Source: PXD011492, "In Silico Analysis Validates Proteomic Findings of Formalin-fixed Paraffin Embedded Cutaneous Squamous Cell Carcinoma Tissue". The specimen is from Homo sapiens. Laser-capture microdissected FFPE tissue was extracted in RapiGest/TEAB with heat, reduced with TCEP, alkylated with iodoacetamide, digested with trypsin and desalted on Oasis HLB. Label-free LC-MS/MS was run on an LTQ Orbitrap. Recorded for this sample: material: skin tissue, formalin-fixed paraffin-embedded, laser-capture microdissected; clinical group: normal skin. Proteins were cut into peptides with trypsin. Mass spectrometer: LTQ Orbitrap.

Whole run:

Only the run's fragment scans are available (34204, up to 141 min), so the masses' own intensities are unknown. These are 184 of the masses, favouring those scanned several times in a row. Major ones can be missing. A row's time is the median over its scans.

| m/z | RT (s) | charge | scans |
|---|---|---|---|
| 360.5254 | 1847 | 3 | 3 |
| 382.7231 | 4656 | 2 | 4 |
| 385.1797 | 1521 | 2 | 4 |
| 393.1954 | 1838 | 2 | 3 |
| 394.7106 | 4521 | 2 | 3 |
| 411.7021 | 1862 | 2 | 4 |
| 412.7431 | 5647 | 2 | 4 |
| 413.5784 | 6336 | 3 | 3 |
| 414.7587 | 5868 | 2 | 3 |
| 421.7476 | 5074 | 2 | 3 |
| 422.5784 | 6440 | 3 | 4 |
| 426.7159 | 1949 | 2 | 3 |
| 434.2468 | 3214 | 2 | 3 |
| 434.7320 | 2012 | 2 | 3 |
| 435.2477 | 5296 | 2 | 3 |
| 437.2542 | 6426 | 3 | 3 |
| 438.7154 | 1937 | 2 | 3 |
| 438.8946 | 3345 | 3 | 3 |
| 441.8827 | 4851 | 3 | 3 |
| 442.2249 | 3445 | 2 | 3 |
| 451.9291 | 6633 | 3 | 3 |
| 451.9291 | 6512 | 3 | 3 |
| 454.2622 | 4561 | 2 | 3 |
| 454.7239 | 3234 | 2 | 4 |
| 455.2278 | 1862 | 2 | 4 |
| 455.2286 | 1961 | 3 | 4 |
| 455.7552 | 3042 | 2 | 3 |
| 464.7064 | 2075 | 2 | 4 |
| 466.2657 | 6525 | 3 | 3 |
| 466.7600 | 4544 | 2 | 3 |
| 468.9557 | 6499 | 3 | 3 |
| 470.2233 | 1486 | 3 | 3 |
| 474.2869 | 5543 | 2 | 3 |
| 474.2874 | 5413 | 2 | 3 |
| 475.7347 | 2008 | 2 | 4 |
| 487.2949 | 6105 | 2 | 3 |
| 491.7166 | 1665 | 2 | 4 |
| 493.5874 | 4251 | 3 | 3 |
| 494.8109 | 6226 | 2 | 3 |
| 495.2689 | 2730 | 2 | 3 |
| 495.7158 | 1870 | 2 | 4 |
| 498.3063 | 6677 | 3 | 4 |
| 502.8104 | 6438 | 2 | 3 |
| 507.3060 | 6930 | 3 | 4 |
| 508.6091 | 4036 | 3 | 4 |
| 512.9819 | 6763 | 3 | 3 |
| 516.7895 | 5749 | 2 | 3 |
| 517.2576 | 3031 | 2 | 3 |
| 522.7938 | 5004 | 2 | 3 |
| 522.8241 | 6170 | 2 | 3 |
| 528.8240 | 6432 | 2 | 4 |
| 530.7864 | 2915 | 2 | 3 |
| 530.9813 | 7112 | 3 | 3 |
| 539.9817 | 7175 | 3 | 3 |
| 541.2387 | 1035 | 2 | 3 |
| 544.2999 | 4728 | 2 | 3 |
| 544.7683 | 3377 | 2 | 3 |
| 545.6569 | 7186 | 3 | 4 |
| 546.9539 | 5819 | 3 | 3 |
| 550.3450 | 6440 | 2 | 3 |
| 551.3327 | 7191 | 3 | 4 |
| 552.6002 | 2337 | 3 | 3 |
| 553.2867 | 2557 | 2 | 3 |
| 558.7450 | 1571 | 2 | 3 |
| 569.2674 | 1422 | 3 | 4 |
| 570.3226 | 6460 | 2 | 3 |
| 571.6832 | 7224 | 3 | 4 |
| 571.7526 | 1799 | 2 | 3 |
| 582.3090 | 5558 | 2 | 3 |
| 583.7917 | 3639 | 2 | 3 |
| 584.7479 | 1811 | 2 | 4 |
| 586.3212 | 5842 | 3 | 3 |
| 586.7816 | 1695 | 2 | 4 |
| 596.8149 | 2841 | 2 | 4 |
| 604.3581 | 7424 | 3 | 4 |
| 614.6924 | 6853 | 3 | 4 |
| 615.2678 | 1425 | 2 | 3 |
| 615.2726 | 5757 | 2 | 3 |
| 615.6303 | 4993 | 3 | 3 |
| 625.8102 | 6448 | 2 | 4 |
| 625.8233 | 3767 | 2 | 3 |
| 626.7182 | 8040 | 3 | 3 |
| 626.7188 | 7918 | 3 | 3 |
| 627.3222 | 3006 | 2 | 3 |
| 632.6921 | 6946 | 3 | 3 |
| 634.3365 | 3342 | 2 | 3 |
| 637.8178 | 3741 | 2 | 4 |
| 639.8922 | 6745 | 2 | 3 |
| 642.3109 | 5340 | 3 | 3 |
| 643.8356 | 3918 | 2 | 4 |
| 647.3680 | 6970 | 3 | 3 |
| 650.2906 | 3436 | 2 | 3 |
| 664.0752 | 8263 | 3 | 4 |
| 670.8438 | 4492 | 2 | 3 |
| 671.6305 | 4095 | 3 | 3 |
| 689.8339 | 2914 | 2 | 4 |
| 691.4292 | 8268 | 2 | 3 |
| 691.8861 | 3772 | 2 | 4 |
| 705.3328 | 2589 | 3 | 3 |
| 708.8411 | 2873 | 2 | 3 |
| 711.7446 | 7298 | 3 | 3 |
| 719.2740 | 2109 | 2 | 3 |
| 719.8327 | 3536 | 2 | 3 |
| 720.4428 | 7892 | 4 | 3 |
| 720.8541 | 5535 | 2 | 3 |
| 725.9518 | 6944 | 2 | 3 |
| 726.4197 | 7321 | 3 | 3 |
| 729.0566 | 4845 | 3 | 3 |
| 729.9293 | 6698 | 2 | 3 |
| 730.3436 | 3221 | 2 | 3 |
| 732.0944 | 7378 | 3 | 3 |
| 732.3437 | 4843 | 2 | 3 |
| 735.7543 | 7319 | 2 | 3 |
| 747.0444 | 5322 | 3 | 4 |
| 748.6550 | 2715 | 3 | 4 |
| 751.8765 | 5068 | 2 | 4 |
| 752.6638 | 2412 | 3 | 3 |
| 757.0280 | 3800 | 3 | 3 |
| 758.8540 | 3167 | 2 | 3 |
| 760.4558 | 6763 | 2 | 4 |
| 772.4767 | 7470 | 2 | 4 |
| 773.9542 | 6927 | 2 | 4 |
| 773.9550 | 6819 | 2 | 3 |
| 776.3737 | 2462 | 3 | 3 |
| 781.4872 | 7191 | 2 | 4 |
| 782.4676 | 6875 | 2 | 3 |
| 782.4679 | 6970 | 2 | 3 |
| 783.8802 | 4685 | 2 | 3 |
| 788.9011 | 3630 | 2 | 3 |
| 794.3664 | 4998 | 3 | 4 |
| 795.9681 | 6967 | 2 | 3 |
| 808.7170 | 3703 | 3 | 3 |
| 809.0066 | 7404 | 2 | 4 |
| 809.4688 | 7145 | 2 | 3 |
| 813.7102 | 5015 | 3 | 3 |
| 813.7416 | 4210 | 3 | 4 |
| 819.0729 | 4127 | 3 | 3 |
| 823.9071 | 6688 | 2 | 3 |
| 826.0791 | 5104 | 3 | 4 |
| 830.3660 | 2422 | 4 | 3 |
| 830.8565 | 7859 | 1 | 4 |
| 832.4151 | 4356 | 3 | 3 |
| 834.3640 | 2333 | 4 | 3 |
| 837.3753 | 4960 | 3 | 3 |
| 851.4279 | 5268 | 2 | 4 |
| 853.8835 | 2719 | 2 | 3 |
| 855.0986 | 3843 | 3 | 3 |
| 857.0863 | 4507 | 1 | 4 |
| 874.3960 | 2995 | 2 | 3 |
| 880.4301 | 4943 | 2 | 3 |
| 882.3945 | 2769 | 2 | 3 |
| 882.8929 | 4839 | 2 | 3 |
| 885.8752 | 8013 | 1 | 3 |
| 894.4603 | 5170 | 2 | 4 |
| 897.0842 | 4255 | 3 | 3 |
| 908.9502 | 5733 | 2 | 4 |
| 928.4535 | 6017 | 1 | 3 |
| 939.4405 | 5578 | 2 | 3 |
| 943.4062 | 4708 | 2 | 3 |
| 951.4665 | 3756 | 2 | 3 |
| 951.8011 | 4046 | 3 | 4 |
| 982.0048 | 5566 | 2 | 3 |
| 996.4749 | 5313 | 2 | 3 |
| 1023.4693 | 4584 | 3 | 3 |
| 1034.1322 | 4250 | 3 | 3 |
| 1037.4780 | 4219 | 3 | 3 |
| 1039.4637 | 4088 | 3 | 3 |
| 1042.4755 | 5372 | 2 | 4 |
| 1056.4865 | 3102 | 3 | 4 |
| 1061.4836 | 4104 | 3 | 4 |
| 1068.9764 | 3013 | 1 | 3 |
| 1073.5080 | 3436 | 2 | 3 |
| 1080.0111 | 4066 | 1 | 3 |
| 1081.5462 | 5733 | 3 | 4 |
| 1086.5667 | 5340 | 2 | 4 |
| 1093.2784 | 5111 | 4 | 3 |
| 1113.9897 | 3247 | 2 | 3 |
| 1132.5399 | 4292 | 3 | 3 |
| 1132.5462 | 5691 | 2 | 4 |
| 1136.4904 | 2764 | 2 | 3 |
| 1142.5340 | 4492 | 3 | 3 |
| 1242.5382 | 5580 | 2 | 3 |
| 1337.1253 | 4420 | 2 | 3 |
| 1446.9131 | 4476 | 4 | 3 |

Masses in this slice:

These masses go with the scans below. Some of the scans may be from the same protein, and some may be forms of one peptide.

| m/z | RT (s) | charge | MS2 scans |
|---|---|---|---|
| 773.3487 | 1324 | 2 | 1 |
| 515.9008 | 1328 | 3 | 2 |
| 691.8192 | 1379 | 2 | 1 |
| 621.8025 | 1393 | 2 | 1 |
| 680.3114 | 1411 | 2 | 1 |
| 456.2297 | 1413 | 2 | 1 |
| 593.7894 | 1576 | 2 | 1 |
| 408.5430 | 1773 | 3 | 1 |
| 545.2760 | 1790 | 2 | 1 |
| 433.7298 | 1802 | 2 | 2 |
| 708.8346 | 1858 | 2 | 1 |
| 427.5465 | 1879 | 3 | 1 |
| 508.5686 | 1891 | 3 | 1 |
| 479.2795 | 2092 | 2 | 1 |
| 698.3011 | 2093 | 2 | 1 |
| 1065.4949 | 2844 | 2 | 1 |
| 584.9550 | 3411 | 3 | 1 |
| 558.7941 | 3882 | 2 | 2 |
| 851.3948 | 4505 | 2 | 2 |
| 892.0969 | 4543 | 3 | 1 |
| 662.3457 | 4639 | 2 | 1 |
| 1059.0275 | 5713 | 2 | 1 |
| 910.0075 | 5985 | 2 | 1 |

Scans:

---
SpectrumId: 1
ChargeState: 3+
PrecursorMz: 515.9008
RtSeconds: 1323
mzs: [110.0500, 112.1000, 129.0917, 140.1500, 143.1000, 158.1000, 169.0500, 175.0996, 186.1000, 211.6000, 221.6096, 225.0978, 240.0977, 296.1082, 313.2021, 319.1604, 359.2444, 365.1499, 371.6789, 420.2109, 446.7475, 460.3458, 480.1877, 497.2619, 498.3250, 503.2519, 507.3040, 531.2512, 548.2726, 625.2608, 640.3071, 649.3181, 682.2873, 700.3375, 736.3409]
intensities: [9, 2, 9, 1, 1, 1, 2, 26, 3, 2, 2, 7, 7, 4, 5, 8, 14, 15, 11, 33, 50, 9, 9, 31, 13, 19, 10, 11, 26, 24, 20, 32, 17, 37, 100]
Peak identities:
mz,ion
225.0978,b2
240.0977,b5-H2O^2
420.2109,y4
531.2512,y5-NH3
548.2726,y5
625.2608,b6
649.3181,y6
682.2873,b7
736.3409,y7
Best hit: HSQSGQGQSTQTGSR (prob. 0.90)
Source protein: Filaggrin-2 (FLG2, Q5D862)

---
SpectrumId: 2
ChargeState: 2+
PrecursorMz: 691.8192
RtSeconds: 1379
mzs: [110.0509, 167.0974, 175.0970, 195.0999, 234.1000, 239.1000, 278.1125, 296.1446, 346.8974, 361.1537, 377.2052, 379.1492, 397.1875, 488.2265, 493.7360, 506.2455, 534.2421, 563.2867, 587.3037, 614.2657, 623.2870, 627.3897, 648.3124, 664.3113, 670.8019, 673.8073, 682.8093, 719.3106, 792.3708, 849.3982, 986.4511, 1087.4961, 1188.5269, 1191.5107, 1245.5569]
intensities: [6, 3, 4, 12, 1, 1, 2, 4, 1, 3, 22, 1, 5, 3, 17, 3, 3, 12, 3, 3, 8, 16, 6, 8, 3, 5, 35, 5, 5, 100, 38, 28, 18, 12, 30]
Peak identities:
mz,ion
377.2052,y3
397.1875,b4
493.7360,y9^2
506.2455,a5
534.2421,b5
563.2867,y5
623.2870,y12^2
664.3113,y6
682.8093,p-H2O^2
719.3106,b7
792.3708,y7
849.3982,y8
986.4511,y9
1087.4961,y10
1188.5269,y11
1191.5107,b12-NH3
1245.5569,y12
Best hit: HGTTHGQTADTTR (prob. 0.99)
Source protein: Filaggrin-2 (FLG2, Q5D862)

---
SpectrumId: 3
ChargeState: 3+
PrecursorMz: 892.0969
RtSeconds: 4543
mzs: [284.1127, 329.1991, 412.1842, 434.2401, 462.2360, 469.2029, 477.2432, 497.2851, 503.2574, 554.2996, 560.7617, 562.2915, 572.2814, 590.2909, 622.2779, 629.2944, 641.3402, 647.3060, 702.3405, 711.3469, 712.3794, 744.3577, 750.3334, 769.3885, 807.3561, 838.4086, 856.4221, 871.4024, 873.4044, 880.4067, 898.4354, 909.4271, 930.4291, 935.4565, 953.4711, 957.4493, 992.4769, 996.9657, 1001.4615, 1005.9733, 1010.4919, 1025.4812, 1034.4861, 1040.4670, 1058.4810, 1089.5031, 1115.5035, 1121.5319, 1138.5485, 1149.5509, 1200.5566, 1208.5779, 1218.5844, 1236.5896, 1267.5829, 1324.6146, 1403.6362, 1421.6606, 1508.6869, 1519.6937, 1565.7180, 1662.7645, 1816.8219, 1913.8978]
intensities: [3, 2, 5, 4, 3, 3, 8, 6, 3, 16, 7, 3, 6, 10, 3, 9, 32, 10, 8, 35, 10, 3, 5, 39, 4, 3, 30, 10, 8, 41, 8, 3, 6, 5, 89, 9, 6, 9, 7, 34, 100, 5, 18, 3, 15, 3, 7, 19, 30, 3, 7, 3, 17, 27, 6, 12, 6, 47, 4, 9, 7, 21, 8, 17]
Peak identities: none
Best hit: no peptide assigned

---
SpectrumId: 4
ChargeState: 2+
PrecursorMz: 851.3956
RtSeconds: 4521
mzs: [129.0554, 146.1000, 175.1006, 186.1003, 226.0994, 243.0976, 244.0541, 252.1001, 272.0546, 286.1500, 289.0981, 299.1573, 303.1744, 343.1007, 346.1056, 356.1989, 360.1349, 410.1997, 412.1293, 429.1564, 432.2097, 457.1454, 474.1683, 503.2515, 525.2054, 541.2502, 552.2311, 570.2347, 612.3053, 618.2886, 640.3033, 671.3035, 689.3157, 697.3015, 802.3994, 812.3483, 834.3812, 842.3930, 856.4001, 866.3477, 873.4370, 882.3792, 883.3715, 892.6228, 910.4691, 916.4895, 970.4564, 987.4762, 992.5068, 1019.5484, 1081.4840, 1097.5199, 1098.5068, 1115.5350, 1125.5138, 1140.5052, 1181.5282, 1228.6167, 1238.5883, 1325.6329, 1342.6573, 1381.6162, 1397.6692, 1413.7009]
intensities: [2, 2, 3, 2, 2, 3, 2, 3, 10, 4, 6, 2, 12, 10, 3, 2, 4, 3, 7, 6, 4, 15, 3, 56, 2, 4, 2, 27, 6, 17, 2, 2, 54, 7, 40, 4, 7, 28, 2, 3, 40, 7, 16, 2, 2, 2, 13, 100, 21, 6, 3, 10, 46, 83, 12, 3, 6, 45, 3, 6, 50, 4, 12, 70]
Peak identities:
mz,ion
286.1500,y2-NH3
289.0981,b2
303.1744,y2
343.1007,b3-NH3
360.1349,b3
432.2097,y3
457.1454,b4-NH3
474.1683,b4
503.2515,y4
570.2347,b5-NH3
618.2886,y5
671.3035,y6-H2O
689.3157,y6
697.3015,b6-H2O
802.3994,y7
842.3930,p-H2O^2
856.4001,y8-NH3
873.4370,y8
882.3792,b8-H2O
883.3715,b8-NH3
970.4564,y9-NH3
987.4762,y9
1097.5199,y10-H2O
1098.5068,y10-NH3
1115.5350,y10
1181.5282,b11-H2O
1228.6167,y11
1325.6329,y12-NH3
1342.6573,y12
1381.6162,b13-H2O
1413.7009,y13
Best hit: QC[+57.0215]ANLQNAIADAEQR (prob. 0.99)
Source protein: Keratin, type II cytoskeletal 5 (KRT5, P13647) (or a close relative)

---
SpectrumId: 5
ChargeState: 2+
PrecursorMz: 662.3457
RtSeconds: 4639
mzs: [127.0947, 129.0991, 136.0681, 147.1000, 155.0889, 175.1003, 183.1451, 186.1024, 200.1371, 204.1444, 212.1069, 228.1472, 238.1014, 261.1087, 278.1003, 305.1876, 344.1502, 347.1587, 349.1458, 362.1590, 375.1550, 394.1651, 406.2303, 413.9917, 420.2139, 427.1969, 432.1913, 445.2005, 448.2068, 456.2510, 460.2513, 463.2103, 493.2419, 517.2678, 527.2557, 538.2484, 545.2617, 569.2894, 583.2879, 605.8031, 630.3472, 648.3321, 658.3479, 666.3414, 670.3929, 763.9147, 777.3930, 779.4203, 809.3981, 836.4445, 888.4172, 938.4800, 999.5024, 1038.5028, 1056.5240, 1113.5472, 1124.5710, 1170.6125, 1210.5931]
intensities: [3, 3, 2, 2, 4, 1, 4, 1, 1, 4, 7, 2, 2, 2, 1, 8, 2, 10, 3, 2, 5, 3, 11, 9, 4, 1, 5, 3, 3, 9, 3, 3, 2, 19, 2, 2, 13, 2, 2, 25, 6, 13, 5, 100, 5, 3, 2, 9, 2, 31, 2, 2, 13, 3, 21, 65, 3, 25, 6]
Peak identities:
mz,ion
183.1451,a2
406.2303,y4
527.2557,b6-H2O
545.2617,b6
569.2894,y5
605.8031,y12^2
648.3321,y6-H2O
658.3479,b7
666.3414,y6
779.4203,y7
836.4445,y8
999.5024,y9
1038.5028,y10-H2O
1056.5240,y10
1113.5472,y11
1210.5931,y12
Best hit: LPGGYGLPYTTGK (prob. 0.99)
Source protein: Elastin (ELN, P15502)

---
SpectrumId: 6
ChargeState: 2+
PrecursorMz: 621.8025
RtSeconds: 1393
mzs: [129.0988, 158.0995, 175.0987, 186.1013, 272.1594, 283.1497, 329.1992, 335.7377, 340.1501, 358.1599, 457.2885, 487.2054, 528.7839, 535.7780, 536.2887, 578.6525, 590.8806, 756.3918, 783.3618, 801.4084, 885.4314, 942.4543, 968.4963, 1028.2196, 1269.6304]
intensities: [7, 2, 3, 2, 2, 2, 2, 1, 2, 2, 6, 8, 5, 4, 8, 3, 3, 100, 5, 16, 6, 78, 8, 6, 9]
Peak identities:
mz,ion
457.2885,y4
487.2054,b5
535.7780,y10^2
756.3918,y7
885.4314,y8
942.4543,y9
Best hit: GDKGEP[+15.9949]GEKGPR (prob. 0.70)
Source protein: Collagen alpha-2(I) chain (COL1A2, P08123), if the peptide is right

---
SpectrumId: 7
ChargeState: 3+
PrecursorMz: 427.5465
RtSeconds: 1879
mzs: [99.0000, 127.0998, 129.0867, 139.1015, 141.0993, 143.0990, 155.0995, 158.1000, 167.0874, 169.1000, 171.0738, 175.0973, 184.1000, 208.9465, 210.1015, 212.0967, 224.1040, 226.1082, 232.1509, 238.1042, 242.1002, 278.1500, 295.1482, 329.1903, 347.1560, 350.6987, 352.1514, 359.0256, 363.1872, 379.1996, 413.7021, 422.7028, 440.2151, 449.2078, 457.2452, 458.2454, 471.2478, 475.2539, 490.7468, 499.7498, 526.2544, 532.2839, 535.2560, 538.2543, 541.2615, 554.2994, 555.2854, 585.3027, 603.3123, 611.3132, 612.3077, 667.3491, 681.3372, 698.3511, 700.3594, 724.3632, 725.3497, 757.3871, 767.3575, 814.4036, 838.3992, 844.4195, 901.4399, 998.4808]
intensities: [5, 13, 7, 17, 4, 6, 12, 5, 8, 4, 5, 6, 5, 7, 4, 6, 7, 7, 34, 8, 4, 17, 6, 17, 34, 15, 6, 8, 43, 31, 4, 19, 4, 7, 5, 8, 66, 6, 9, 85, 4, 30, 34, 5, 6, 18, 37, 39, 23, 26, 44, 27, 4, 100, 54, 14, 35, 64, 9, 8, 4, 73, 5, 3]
Peak identities:
mz,ion
379.1996,y8^2
413.7021,y9-H2O^2
457.2452,y4-H2O
471.2478,y10^2
475.2539,y4
490.7468,y11-H2O^2
499.7498,y11^2
526.2544,y12-H2O^2
532.2839,y5
585.3027,y6-H2O
603.3123,y6
700.3594,y7
757.3871,y8
844.4195,y9
998.4808,y11
Best hit: [+57.0215]-GPAGPSGPAGKDGR (prob. 0.40)
Source protein: Collagen alpha-2(I) chain (COL1A2, P08123), if the peptide is right

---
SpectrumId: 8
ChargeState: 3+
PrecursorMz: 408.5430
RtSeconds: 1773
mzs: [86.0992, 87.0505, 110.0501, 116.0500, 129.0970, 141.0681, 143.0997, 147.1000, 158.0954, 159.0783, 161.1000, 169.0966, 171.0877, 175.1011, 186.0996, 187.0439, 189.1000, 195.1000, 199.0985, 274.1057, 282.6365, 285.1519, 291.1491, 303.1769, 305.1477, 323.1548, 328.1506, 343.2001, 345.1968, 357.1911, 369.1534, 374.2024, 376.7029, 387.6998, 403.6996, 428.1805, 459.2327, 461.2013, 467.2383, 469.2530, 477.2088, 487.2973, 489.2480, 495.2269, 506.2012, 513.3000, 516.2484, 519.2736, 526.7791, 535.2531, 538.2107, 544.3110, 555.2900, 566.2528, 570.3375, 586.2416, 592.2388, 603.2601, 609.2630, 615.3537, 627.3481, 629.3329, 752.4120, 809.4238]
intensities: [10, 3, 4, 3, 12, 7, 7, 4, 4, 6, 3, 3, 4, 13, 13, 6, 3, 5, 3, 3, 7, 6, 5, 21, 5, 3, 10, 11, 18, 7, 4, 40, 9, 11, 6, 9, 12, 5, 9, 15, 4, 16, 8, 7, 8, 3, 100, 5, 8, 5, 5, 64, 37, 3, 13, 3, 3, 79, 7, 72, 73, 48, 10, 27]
Peak identities:
mz,ion
86.0992,imm(L/I)
158.0954,y1-NH3
199.0985,b4-H2O^2
303.1769,y3
357.1911,y4-NH3
376.7029,y8^2
487.2973,y5
516.2484,b12-H2O^2
526.7791,y11^2
544.3110,y6
555.2900,y12^2
592.2388,b6-NH3
609.2630,b6
615.3537,y7
752.4120,y8
809.4238,y9
Best hit: NGDKGHAGLAGAR (prob. 0.99)
Source protein: Collagen alpha-2(I) chain (COL1A2, P08123)

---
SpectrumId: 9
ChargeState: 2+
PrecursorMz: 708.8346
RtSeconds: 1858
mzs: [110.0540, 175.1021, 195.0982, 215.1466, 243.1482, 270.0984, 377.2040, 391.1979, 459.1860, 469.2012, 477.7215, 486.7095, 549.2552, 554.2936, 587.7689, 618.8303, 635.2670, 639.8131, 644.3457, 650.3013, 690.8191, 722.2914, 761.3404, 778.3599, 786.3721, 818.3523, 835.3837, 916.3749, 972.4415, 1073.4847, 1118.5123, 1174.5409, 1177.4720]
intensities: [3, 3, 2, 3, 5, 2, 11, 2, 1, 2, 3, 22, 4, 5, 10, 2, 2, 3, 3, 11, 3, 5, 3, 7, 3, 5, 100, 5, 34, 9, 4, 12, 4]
Peak identities:
mz,ion
377.2040,y3
469.2012,internal ETTH
477.7215,y9-H2O^2
549.2552,y5
587.7689,y11^2
650.3013,y6
761.3404,y7-NH3
778.3599,y7
818.3523,y8-NH3
835.3837,y8
972.4415,y9
1073.4847,y10
1174.5409,y11
Best hit: LETTHGQTGDTTR (prob. 0.99)
Source protein: Filaggrin-2 (FLG2, Q5D862)

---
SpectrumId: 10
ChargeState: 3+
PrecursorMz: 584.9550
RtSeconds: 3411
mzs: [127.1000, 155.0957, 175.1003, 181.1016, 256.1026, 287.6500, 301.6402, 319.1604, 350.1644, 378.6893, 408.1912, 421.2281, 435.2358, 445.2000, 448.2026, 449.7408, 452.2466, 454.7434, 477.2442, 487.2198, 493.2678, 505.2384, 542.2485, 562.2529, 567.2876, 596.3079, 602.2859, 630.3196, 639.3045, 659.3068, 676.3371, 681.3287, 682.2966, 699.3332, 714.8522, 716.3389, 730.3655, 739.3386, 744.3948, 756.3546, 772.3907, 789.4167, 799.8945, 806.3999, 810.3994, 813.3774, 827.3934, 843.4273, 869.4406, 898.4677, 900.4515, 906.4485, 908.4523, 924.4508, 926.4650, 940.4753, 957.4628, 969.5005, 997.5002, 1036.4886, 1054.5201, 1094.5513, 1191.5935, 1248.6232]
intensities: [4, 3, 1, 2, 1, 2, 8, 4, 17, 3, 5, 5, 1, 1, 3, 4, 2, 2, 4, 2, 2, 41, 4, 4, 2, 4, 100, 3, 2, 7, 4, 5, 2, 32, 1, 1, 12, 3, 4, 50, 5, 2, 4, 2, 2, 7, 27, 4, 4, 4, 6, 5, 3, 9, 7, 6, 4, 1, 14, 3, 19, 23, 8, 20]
Peak identities:
mz,ion
378.6893,y8^2
567.2876,y6-NH3
681.3287,y7-H2O
699.3332,y7
716.3389,b7
739.3386,y8-NH3
756.3546,y8
813.3774,b8
827.3934,y9
898.4677,a9
908.4523,b9-H2O
926.4650,b9
940.4753,y10
969.5005,a10
997.5002,b10
1054.5201,b11
Best hit: YPGPTAEPLAGDRPPTGG (prob. 0.45)
Source protein: Voltage-dependent P/Q-type calcium channel subunit alpha-1A (CACNA1A, O00555), if the peptide is right

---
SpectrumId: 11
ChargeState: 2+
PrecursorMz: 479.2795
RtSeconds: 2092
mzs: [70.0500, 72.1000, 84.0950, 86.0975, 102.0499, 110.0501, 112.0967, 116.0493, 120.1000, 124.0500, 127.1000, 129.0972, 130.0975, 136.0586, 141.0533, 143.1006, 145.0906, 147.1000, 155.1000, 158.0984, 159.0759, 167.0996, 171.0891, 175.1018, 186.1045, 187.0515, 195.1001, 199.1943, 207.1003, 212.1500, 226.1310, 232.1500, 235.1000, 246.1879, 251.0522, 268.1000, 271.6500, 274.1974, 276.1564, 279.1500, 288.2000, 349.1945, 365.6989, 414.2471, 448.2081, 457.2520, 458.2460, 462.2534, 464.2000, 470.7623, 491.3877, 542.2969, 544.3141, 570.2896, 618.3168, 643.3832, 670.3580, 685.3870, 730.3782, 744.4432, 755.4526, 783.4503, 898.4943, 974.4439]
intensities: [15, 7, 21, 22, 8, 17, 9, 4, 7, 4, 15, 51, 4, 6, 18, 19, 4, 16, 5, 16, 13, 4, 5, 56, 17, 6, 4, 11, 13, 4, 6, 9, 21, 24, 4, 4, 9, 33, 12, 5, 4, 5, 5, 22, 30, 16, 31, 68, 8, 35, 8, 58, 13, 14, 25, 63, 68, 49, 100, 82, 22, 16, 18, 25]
Peak identities:
mz,ion
86.0975,imm(L/I)
271.6500,b4^2
288.2000,y2
414.2471,b3
470.7623,p-NH3^2
542.2969,b4
544.3141,y4
643.3832,y5
670.3580,b5
744.4432,y6
783.4503,b6
Best hit: [+57.0215]-RTVQQLR (prob. 0.80)
Source protein: Guanine nucleotide-binding protein G(I)/G(S)/G(O) subunit gamma-12 (GNG12, Q9UBI6) (or a close relative), if the peptide is right

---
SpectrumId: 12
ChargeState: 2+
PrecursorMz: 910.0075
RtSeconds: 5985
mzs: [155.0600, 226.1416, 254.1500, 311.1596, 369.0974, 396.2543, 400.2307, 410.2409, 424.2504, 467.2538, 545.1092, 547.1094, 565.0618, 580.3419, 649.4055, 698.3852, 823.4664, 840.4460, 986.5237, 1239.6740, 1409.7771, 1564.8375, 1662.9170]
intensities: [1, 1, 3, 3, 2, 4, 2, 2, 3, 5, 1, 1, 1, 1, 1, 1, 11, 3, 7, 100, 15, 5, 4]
Peak identities:
mz,ion
254.1500,b2
400.2307,y4
410.2409,b4
424.2504,internal PGVGL
467.2538,b5
580.3419,b6
823.4664,y9
986.5237,y10
1239.6740,y13
1409.7771,y15
1662.9170,y18
Best hit: [+57.0215]-VPGVGLPGVYPGGVLPGAR (prob. 0.40)
Source protein: Elastin (ELN, P15502), if the peptide is right

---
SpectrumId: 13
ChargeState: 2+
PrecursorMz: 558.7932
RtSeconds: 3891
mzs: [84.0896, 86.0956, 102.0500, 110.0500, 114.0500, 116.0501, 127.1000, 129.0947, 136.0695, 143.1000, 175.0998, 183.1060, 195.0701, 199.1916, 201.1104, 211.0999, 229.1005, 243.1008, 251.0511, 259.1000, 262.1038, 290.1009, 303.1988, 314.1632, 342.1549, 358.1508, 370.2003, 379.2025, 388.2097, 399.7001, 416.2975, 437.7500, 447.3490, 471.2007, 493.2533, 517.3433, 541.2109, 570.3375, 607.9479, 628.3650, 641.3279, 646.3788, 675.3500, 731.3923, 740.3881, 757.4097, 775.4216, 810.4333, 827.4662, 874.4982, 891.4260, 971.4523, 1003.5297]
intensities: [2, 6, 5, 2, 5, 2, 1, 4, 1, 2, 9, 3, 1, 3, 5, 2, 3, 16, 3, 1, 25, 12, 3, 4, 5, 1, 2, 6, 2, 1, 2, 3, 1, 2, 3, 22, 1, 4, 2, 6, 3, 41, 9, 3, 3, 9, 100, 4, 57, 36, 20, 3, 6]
Peak identities:
mz,ion
86.0956,imm(L/I)
243.1008,b2
314.1632,a3
388.2097,y6^2
416.2975,y3
437.7500,y7^2
471.2007,b4
517.3433,y4
628.3650,y5-H2O
646.3788,y5
757.4097,y6-H2O
775.4216,y6
874.4982,y7
1003.5297,y8
Best hit: [+42.0106]-AEVEETLKR (prob. 0.99)
Source protein: Dynein light chain roadblock-type 1 (DYNLRB1, Q9NP97) (or a close relative)

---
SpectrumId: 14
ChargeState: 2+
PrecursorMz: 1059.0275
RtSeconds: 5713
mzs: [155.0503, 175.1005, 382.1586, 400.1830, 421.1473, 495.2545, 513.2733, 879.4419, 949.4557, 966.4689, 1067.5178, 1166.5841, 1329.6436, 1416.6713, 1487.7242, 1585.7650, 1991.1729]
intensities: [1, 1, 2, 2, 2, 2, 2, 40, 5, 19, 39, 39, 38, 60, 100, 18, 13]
Peak identities:
mz,ion
879.4419,y7
966.4689,y8
1067.5178,y9
1166.5841,y10
1329.6436,y11
1416.6713,y12
1487.7242,y13
Best hit: VISSGSVASYVTSPQGFQFR (prob. 0.90)
Source protein: Basement membrane-specific heparan sulfate proteoglycan core protein (HSPG2, P98160)

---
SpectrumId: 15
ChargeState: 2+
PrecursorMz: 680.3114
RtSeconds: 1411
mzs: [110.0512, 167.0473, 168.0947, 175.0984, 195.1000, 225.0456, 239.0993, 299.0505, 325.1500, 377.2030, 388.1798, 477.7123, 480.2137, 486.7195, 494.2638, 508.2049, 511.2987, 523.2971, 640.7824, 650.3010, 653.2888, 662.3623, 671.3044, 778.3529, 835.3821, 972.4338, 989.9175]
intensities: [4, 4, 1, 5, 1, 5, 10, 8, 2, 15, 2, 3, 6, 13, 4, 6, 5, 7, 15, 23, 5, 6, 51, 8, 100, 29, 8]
Peak identities:
mz,ion
377.2030,y3
388.1798,b4
477.7123,y9-H2O^2
486.7195,y9^2
508.2049,b5-NH3
650.3010,y6
671.3044,p-H2O^2
778.3529,y7
835.3821,y8
972.4338,y9
Best hit: QGTTHGQTGDTTR (prob. 0.90)
Source protein: Filaggrin-2 (FLG2, Q5D862)

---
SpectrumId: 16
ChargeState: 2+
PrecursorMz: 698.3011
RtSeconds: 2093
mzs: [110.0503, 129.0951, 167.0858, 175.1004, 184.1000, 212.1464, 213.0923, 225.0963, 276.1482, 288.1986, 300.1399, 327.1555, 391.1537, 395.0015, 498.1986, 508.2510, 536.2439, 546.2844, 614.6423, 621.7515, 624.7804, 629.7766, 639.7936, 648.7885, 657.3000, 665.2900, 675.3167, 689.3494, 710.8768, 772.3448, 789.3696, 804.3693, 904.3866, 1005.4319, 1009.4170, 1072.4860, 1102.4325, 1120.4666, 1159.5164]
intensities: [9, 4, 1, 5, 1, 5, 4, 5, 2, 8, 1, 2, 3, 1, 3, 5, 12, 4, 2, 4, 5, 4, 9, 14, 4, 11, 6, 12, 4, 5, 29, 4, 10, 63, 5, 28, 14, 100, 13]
Peak identities:
mz,ion
288.1986,y2
391.1537,b3
546.2844,y4
624.7804,y10^2
657.3000,y5-H2O
675.3167,y5
772.3448,y6-NH3
789.3696,y6
904.3866,y7
1005.4319,y8
1102.4325,y9-H2O
1120.4666,y9
Best hit: M[+15.9949]KDTDNEEEIR (prob. 0.99)
Source protein: Calmodulin-like protein 3 (CALML3, P27482)

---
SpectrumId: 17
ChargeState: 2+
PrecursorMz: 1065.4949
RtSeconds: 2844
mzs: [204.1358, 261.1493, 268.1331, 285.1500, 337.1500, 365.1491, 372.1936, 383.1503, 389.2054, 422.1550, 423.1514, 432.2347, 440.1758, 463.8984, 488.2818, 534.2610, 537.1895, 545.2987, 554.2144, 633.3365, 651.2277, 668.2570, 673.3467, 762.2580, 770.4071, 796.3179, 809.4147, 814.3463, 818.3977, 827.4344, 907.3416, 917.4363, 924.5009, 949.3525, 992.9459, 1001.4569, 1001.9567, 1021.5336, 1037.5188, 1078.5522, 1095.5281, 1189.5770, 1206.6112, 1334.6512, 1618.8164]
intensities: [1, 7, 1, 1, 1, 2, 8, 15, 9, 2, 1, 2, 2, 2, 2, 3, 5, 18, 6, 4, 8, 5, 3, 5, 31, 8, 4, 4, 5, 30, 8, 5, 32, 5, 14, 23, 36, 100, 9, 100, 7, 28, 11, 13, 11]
Peak identities:
mz,ion
204.1358,y2
261.1493,y3
372.1936,y4-NH3
383.1503,internal P[+15.9949]GPD
389.2054,y4
440.1758,internal P[+15.9949]GPDG
488.2818,y5
534.2610,internal PPGPQG
545.2987,y6
554.2144,internal P[+15.9949]GPDGN
673.3467,y7
770.4071,y8
796.3179,b9
827.4344,y9
907.3416,b11-NH3
924.5009,y10
992.9459,y22-NH3^2
1001.4569,y22^2
1001.9567,y22^2 iso1
1021.5336,y11
1078.5522,y12
1189.5770,y13-NH3
1206.6112,y13
1334.6512,y15
Best hit: GAP[+15.9949]GPDGNNGAQGPPGPQGVQGGK (prob. 0.35)
Source protein: Collagen alpha-2(I) chain (COL1A2, P08123), if the peptide is right

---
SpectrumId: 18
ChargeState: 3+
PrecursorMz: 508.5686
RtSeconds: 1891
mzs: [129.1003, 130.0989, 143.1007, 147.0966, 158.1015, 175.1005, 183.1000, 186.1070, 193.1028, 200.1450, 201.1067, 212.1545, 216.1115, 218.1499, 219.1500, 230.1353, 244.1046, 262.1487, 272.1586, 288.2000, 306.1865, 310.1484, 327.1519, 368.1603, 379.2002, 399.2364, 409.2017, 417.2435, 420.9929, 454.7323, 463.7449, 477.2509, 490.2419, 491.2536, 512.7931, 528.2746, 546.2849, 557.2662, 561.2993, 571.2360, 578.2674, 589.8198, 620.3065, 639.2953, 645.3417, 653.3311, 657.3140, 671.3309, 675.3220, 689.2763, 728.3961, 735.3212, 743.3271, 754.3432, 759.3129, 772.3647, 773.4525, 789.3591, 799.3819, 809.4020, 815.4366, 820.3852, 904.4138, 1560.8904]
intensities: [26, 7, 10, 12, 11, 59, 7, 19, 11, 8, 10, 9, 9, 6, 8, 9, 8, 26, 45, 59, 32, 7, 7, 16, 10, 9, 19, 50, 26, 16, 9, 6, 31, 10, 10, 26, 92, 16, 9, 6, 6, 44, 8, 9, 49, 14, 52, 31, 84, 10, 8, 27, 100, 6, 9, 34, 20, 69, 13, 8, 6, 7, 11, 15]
Compared with scan 16, this peptide measures about 128.10 Da heavier. The peaks in common include that scan's y2, y4, y5 and y6.
Peak identities:
mz,ion
288.2000,y2
368.1603,b6^2
399.2364,y3-H2O
417.2435,y3
528.2746,y4-H2O
546.2849,y4
620.3065,b5
657.3140,y5-H2O
671.3309,b6-CH4SO
675.3220,y5
735.3212,b6
789.3591,y6
904.4138,y7
Best hit: KM[+15.9949]KDTDNEEEIR (prob. 0.99)
Source protein: Calmodulin-like protein 3 (CALML3, P27482)

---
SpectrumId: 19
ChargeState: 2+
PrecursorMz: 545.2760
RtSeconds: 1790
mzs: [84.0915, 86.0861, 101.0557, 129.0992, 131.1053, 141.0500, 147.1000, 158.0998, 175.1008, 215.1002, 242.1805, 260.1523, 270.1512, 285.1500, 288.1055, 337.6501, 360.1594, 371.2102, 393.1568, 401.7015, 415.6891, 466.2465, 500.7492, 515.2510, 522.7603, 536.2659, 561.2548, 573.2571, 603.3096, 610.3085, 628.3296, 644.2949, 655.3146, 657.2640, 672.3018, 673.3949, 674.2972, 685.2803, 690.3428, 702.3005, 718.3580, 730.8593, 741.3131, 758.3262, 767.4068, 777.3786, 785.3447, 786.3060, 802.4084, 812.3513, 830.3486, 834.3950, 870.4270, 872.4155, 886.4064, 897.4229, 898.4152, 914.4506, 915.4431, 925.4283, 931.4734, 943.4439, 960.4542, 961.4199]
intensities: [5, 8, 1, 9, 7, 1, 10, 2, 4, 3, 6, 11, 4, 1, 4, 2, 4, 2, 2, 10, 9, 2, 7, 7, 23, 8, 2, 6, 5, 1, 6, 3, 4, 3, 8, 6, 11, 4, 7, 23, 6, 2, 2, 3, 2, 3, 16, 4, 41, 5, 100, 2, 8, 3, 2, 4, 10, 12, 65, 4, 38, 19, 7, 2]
Peak identities:
mz,ion
415.6891,b6^2
466.2465,y7^2
536.2659,p-H2O^2
573.2571,b4
673.3949,y5
685.2803,b5-NH3
702.3005,b5
812.3513,b6-H2O
830.3486,b6
914.4506,y7-NH3
915.4431,a7
925.4283,b7-H2O
931.4734,y7
943.4439,b7
Best hit: [+57.0215]-TEEREQIK (prob. 0.90)
Source protein: Keratin, type II cytoskeletal 5 (KRT5, P13647) (or a close relative)

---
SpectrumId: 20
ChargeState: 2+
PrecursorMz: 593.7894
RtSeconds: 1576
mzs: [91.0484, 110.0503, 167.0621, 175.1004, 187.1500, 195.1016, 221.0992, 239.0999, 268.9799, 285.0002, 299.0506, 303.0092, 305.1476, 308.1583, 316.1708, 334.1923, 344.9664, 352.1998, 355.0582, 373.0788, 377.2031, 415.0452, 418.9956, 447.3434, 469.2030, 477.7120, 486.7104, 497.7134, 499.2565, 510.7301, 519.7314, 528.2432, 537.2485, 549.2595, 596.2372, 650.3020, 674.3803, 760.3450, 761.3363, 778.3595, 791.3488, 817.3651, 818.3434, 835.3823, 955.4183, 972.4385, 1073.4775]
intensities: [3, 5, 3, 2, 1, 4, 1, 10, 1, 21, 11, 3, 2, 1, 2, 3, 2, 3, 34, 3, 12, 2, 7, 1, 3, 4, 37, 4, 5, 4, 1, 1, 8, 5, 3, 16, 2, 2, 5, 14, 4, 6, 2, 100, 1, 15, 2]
Peak identities:
mz,ion
352.1998,b3
377.2031,y3
477.7120,y9-H2O^2
528.2432,y10-H2O^2
537.2485,y10^2
549.2595,y5
650.3020,y6
760.3450,y7-H2O
761.3363,y7-NH3
778.3595,y7
817.3651,y8-H2O
818.3434,y8-NH3
835.3823,y8
955.4183,y9-NH3
972.4385,y9
1073.4775,y10
Best hit: ITHGQTGDTTR (prob. 0.99)
Source protein: Filaggrin-2 (FLG2, Q5D862)

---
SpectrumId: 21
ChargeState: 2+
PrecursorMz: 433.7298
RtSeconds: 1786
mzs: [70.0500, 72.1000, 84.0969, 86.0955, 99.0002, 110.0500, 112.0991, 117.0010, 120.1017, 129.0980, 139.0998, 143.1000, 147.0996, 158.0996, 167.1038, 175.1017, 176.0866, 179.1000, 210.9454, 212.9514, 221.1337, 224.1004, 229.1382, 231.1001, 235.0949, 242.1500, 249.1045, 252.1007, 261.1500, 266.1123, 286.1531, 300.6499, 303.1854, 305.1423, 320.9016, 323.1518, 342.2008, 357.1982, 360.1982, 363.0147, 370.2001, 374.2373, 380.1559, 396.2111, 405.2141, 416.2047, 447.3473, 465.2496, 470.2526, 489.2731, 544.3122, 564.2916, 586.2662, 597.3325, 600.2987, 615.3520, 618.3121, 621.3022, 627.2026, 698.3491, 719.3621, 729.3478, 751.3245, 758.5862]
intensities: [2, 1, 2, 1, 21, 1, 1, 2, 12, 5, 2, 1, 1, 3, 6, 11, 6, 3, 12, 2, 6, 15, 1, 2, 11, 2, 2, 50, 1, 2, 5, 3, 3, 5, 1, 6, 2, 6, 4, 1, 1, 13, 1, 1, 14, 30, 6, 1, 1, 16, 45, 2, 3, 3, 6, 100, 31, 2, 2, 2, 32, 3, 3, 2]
Peak identities: none
Best hit: none found

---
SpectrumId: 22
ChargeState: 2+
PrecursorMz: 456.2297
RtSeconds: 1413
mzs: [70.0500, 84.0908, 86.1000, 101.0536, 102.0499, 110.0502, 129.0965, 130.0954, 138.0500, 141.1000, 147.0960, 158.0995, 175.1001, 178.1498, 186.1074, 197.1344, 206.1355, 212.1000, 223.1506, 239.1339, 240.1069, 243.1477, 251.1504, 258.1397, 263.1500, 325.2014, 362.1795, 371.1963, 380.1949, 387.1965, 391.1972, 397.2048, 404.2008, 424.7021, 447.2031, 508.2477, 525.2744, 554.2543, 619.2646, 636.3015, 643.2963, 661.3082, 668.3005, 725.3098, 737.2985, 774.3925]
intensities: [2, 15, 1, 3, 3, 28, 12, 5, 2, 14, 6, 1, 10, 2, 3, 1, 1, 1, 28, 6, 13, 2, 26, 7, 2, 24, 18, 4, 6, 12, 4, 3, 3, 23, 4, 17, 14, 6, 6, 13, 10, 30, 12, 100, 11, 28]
Peak identities:
mz,ion
223.1506,a2
251.1504,b2
258.1397,y2-H2O
362.1795,b3-H2O
380.1949,b3
508.2477,b4
636.3015,b5
643.2963,y5-H2O
661.3082,y5
774.3925,y6
Best hit: HLEQQEK (prob. 0.98)
Source protein: Involucrin (IVL, P07476)

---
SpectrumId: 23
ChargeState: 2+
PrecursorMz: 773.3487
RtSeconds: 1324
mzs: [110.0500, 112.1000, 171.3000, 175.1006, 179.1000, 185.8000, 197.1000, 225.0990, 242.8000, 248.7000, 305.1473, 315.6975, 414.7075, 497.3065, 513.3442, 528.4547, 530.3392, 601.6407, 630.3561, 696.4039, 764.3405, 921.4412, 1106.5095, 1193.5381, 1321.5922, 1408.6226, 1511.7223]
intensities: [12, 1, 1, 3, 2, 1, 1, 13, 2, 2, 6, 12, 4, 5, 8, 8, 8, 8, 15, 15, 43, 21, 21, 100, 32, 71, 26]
Peak identities:
mz,ion
197.1000,a2
225.0990,b2
764.3405,p-H2O^2
921.4412,y9
1106.5095,y11
1193.5381,y12
1321.5922,y13
1408.6226,y14
Best hit: HSQSGQGQSTQTGSR (prob. 0.90)
Source protein: Filaggrin-2 (FLG2, Q5D862)

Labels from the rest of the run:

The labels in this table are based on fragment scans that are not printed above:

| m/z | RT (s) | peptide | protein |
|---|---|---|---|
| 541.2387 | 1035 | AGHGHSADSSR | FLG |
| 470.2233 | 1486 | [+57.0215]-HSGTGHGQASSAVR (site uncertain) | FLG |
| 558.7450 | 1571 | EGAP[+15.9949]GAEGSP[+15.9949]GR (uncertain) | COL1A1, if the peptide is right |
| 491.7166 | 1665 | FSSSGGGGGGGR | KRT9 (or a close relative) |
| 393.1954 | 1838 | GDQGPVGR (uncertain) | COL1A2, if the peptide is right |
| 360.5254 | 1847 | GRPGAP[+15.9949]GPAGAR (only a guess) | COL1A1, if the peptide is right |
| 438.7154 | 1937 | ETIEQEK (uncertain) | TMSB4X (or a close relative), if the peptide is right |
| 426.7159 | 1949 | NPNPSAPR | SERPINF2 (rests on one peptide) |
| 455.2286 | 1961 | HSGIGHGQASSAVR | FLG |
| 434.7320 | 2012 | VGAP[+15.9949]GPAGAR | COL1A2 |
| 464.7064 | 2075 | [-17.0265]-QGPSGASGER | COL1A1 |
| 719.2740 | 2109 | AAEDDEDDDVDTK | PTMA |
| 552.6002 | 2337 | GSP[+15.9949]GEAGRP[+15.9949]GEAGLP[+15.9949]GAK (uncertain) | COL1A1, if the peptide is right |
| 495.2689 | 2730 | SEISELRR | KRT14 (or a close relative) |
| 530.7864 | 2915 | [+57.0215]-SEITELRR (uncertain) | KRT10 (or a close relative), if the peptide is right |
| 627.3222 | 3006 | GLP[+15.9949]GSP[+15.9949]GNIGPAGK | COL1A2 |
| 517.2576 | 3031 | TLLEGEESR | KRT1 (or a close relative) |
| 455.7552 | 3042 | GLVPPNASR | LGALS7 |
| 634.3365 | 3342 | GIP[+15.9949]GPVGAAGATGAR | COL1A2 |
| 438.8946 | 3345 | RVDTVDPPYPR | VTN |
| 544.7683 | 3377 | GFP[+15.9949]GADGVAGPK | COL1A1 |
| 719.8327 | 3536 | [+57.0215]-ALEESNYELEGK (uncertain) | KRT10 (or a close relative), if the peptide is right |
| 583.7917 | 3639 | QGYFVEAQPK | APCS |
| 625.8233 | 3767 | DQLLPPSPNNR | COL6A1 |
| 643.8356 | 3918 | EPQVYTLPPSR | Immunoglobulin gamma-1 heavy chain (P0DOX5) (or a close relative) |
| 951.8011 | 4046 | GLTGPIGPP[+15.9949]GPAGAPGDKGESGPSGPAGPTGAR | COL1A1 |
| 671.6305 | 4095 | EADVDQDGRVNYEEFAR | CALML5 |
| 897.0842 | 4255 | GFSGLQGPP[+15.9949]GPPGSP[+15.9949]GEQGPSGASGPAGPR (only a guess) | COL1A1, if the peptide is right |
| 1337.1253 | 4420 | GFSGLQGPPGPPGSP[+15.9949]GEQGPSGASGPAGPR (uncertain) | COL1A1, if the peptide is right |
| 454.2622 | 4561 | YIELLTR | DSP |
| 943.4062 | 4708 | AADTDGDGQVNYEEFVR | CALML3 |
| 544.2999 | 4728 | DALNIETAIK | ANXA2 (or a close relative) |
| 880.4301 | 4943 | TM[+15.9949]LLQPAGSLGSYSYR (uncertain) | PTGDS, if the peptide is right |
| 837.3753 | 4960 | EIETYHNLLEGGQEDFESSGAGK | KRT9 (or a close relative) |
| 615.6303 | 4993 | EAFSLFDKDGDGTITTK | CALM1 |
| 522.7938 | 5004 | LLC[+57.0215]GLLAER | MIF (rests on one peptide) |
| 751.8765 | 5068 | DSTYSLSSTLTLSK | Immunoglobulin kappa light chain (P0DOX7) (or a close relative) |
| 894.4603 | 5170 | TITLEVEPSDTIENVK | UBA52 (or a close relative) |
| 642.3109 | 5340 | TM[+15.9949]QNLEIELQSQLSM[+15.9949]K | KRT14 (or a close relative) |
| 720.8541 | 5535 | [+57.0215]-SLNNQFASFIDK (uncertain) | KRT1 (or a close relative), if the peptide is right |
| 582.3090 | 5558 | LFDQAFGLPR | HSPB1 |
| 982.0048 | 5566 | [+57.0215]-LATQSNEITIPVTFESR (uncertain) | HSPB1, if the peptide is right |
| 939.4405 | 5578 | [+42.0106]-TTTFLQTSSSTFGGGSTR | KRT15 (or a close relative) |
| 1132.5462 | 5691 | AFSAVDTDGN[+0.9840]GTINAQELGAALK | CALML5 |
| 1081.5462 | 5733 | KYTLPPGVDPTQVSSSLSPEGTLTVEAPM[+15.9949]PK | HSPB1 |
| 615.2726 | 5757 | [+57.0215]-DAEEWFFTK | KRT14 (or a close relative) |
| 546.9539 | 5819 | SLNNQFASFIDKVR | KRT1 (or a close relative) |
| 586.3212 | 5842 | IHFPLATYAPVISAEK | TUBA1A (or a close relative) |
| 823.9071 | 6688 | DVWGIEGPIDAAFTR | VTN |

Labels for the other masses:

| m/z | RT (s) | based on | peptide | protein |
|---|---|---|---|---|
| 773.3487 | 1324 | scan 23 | HSQSGQGQSTQTGSR | FLG2 |
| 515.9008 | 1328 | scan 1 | HSQSGQGQSTQTGSR | FLG2 |
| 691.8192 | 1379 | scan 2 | HGTTHGQTADTTR | FLG2 |
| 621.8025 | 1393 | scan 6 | GDKGEP[+15.9949]GEKGPR (uncertain) | COL1A2, if the peptide is right |
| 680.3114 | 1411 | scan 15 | QGTTHGQTGDTTR | FLG2 |
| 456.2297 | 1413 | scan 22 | HLEQQEK | IVL |
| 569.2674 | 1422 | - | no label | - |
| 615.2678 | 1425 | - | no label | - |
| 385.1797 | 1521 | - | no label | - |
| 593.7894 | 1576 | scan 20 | ITHGQTGDTTR | FLG2 |
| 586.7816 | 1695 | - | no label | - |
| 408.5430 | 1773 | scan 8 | NGDKGHAGLAGAR | COL1A2 |
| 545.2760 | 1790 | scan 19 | [+57.0215]-TEEREQIK | KRT5 (or a close relative) |
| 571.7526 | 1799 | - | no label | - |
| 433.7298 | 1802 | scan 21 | no label | - |
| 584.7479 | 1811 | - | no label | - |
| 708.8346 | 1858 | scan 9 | LETTHGQTGDTTR | FLG2 |
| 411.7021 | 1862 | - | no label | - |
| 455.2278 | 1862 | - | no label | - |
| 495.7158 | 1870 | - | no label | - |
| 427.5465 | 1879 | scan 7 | [+57.0215]-GPAGPSGPAGKDGR (only a guess) | COL1A2, if the peptide is right |
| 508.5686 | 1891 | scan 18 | KM[+15.9949]KDTDNEEEIR | CALML3 |
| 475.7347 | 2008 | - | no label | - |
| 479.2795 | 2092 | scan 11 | [+57.0215]-RTVQQLR (uncertain) | GNG12 (or a close relative), if the peptide is right |
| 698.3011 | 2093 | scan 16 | M[+15.9949]KDTDNEEEIR | CALML3 |
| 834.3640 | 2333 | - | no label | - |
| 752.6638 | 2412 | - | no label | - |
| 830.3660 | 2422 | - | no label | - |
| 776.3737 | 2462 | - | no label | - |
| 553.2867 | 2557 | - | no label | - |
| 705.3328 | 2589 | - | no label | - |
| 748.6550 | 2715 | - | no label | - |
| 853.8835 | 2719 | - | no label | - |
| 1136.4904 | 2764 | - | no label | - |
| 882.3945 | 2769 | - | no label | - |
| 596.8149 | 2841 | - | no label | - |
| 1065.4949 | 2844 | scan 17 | GAP[+15.9949]GPDGNNGAQGPPGPQGVQGGK (only a guess) | COL1A2, if the peptide is right |
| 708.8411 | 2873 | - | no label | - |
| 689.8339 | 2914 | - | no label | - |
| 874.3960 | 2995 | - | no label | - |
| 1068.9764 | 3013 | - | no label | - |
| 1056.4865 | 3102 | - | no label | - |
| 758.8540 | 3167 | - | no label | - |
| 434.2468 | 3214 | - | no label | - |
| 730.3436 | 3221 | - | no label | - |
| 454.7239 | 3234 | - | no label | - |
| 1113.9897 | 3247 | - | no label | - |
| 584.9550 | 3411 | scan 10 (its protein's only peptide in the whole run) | YPGPTAEPLAGDRPPTGG (only a guess) | CACNA1A, if the peptide is right (rests on one peptide) |
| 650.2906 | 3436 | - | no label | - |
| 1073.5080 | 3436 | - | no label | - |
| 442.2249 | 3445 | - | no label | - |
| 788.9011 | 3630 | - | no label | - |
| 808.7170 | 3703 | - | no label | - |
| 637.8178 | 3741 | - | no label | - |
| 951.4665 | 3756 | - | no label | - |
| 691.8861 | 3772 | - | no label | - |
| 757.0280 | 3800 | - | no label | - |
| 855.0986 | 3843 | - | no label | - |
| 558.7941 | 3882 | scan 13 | [+42.0106]-AEVEETLKR | DYNLRB1 (or a close relative) |
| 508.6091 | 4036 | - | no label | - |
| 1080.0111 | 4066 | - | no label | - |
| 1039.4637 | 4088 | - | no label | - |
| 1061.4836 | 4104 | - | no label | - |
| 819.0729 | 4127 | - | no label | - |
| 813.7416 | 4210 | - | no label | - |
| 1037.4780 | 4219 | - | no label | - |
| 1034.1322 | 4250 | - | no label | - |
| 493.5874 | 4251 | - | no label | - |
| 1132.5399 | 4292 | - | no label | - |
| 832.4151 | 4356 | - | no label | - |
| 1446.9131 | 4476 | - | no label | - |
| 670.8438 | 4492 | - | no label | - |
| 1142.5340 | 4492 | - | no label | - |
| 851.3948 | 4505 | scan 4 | QC[+57.0215]ANLQNAIADAEQR | KRT5 (or a close relative) |
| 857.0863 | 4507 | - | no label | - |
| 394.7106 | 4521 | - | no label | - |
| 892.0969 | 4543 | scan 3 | no label | - |
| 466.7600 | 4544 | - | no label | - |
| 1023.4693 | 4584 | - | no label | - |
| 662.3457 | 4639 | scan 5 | LPGGYGLPYTTGK | ELN |
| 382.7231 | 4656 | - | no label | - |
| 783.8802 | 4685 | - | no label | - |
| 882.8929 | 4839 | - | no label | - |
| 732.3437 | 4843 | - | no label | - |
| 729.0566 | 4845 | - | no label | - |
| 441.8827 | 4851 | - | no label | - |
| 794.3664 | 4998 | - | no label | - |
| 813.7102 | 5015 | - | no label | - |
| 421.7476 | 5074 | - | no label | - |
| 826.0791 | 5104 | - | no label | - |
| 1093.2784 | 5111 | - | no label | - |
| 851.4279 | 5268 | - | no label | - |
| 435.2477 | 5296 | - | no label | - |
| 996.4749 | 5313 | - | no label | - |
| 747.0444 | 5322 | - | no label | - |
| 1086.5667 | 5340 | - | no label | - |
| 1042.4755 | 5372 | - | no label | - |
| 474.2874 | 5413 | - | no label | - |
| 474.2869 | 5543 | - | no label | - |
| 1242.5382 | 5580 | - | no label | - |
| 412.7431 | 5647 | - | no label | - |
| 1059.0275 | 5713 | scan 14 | VISSGSVASYVTSPQGFQFR | HSPG2 |
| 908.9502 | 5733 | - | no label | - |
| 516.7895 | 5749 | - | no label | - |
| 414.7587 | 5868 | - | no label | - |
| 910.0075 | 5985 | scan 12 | [+57.0215]-VPGVGLPGVYPGGVLPGAR (only a guess) | ELN, if the peptide is right |
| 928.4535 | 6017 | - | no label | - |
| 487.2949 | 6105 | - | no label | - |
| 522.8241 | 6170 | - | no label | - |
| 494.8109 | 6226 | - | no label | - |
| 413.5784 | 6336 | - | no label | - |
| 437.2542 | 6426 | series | likely a PEG-type polymer or detergent, one of a series 44.026 Da apart in neutral mass | - |
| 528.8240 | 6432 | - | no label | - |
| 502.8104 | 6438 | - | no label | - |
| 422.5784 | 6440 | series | likely a PEG-type polymer or detergent, one of a series 44.026 Da apart in neutral mass | - |
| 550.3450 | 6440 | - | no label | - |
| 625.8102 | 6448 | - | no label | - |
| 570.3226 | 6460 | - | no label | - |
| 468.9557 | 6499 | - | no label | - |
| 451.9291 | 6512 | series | likely a PEG-type polymer or detergent, one of a series 44.026 Da apart in neutral mass | - |
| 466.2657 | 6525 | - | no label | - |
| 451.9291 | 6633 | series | likely a PEG-type polymer or detergent, one of a series 44.026 Da apart in neutral mass | - |
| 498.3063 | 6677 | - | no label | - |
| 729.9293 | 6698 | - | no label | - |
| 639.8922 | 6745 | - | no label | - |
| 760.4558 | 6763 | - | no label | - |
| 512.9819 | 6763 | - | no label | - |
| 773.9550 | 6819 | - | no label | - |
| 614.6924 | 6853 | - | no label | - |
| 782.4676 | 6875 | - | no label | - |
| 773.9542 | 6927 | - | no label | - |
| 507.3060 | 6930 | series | likely a PEG-type polymer or detergent, one of a series 44.026 Da apart in neutral mass | - |
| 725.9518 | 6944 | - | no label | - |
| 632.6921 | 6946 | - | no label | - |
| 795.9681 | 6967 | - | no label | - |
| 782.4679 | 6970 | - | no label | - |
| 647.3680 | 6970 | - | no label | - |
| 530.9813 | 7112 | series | likely a PEG-type polymer or detergent, one of a series 44.026 Da apart in neutral mass | - |
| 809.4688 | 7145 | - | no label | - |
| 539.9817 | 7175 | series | likely a PEG-type polymer or detergent, one of a series 44.026 Da apart in neutral mass | - |
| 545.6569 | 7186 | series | likely a PEG-type polymer or detergent, one of a series 44.026 Da apart in neutral mass | - |
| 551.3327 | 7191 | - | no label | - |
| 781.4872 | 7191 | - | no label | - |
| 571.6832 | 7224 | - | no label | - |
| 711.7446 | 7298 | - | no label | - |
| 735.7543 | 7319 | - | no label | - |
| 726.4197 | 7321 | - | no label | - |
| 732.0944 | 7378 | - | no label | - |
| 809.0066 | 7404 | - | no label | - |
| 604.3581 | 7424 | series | likely a PEG-type polymer or detergent, one of a series 44.026 Da apart in neutral mass | - |
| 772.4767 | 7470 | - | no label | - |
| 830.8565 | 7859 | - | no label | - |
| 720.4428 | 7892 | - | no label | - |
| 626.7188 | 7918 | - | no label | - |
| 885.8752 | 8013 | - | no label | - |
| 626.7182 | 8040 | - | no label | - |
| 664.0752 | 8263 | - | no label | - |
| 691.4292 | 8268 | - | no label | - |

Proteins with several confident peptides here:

- Scans 1, 2, 9, 15, 20 and 23: 5 peptides of Filaggrin-2 (FLG2, Q5D862). These scans cover residues 1249-1263, 1542-1552, 1994-2006, 2219-2231 and 2294-2306 of its 2391 residues.
- Scans 4 and 19: 2 peptides of Keratin, type II cytoskeletal 5 (KRT5, P13647). These scans cover residues 166-173 and 406-420 of its 590 residues. 1 of the peptides could also come from a close relative.
- Scans 16 and 18: 2 peptides of Calmodulin-like protein 3 (CALML3, P27482). These scans cover residues 76-87 of its 149 residues.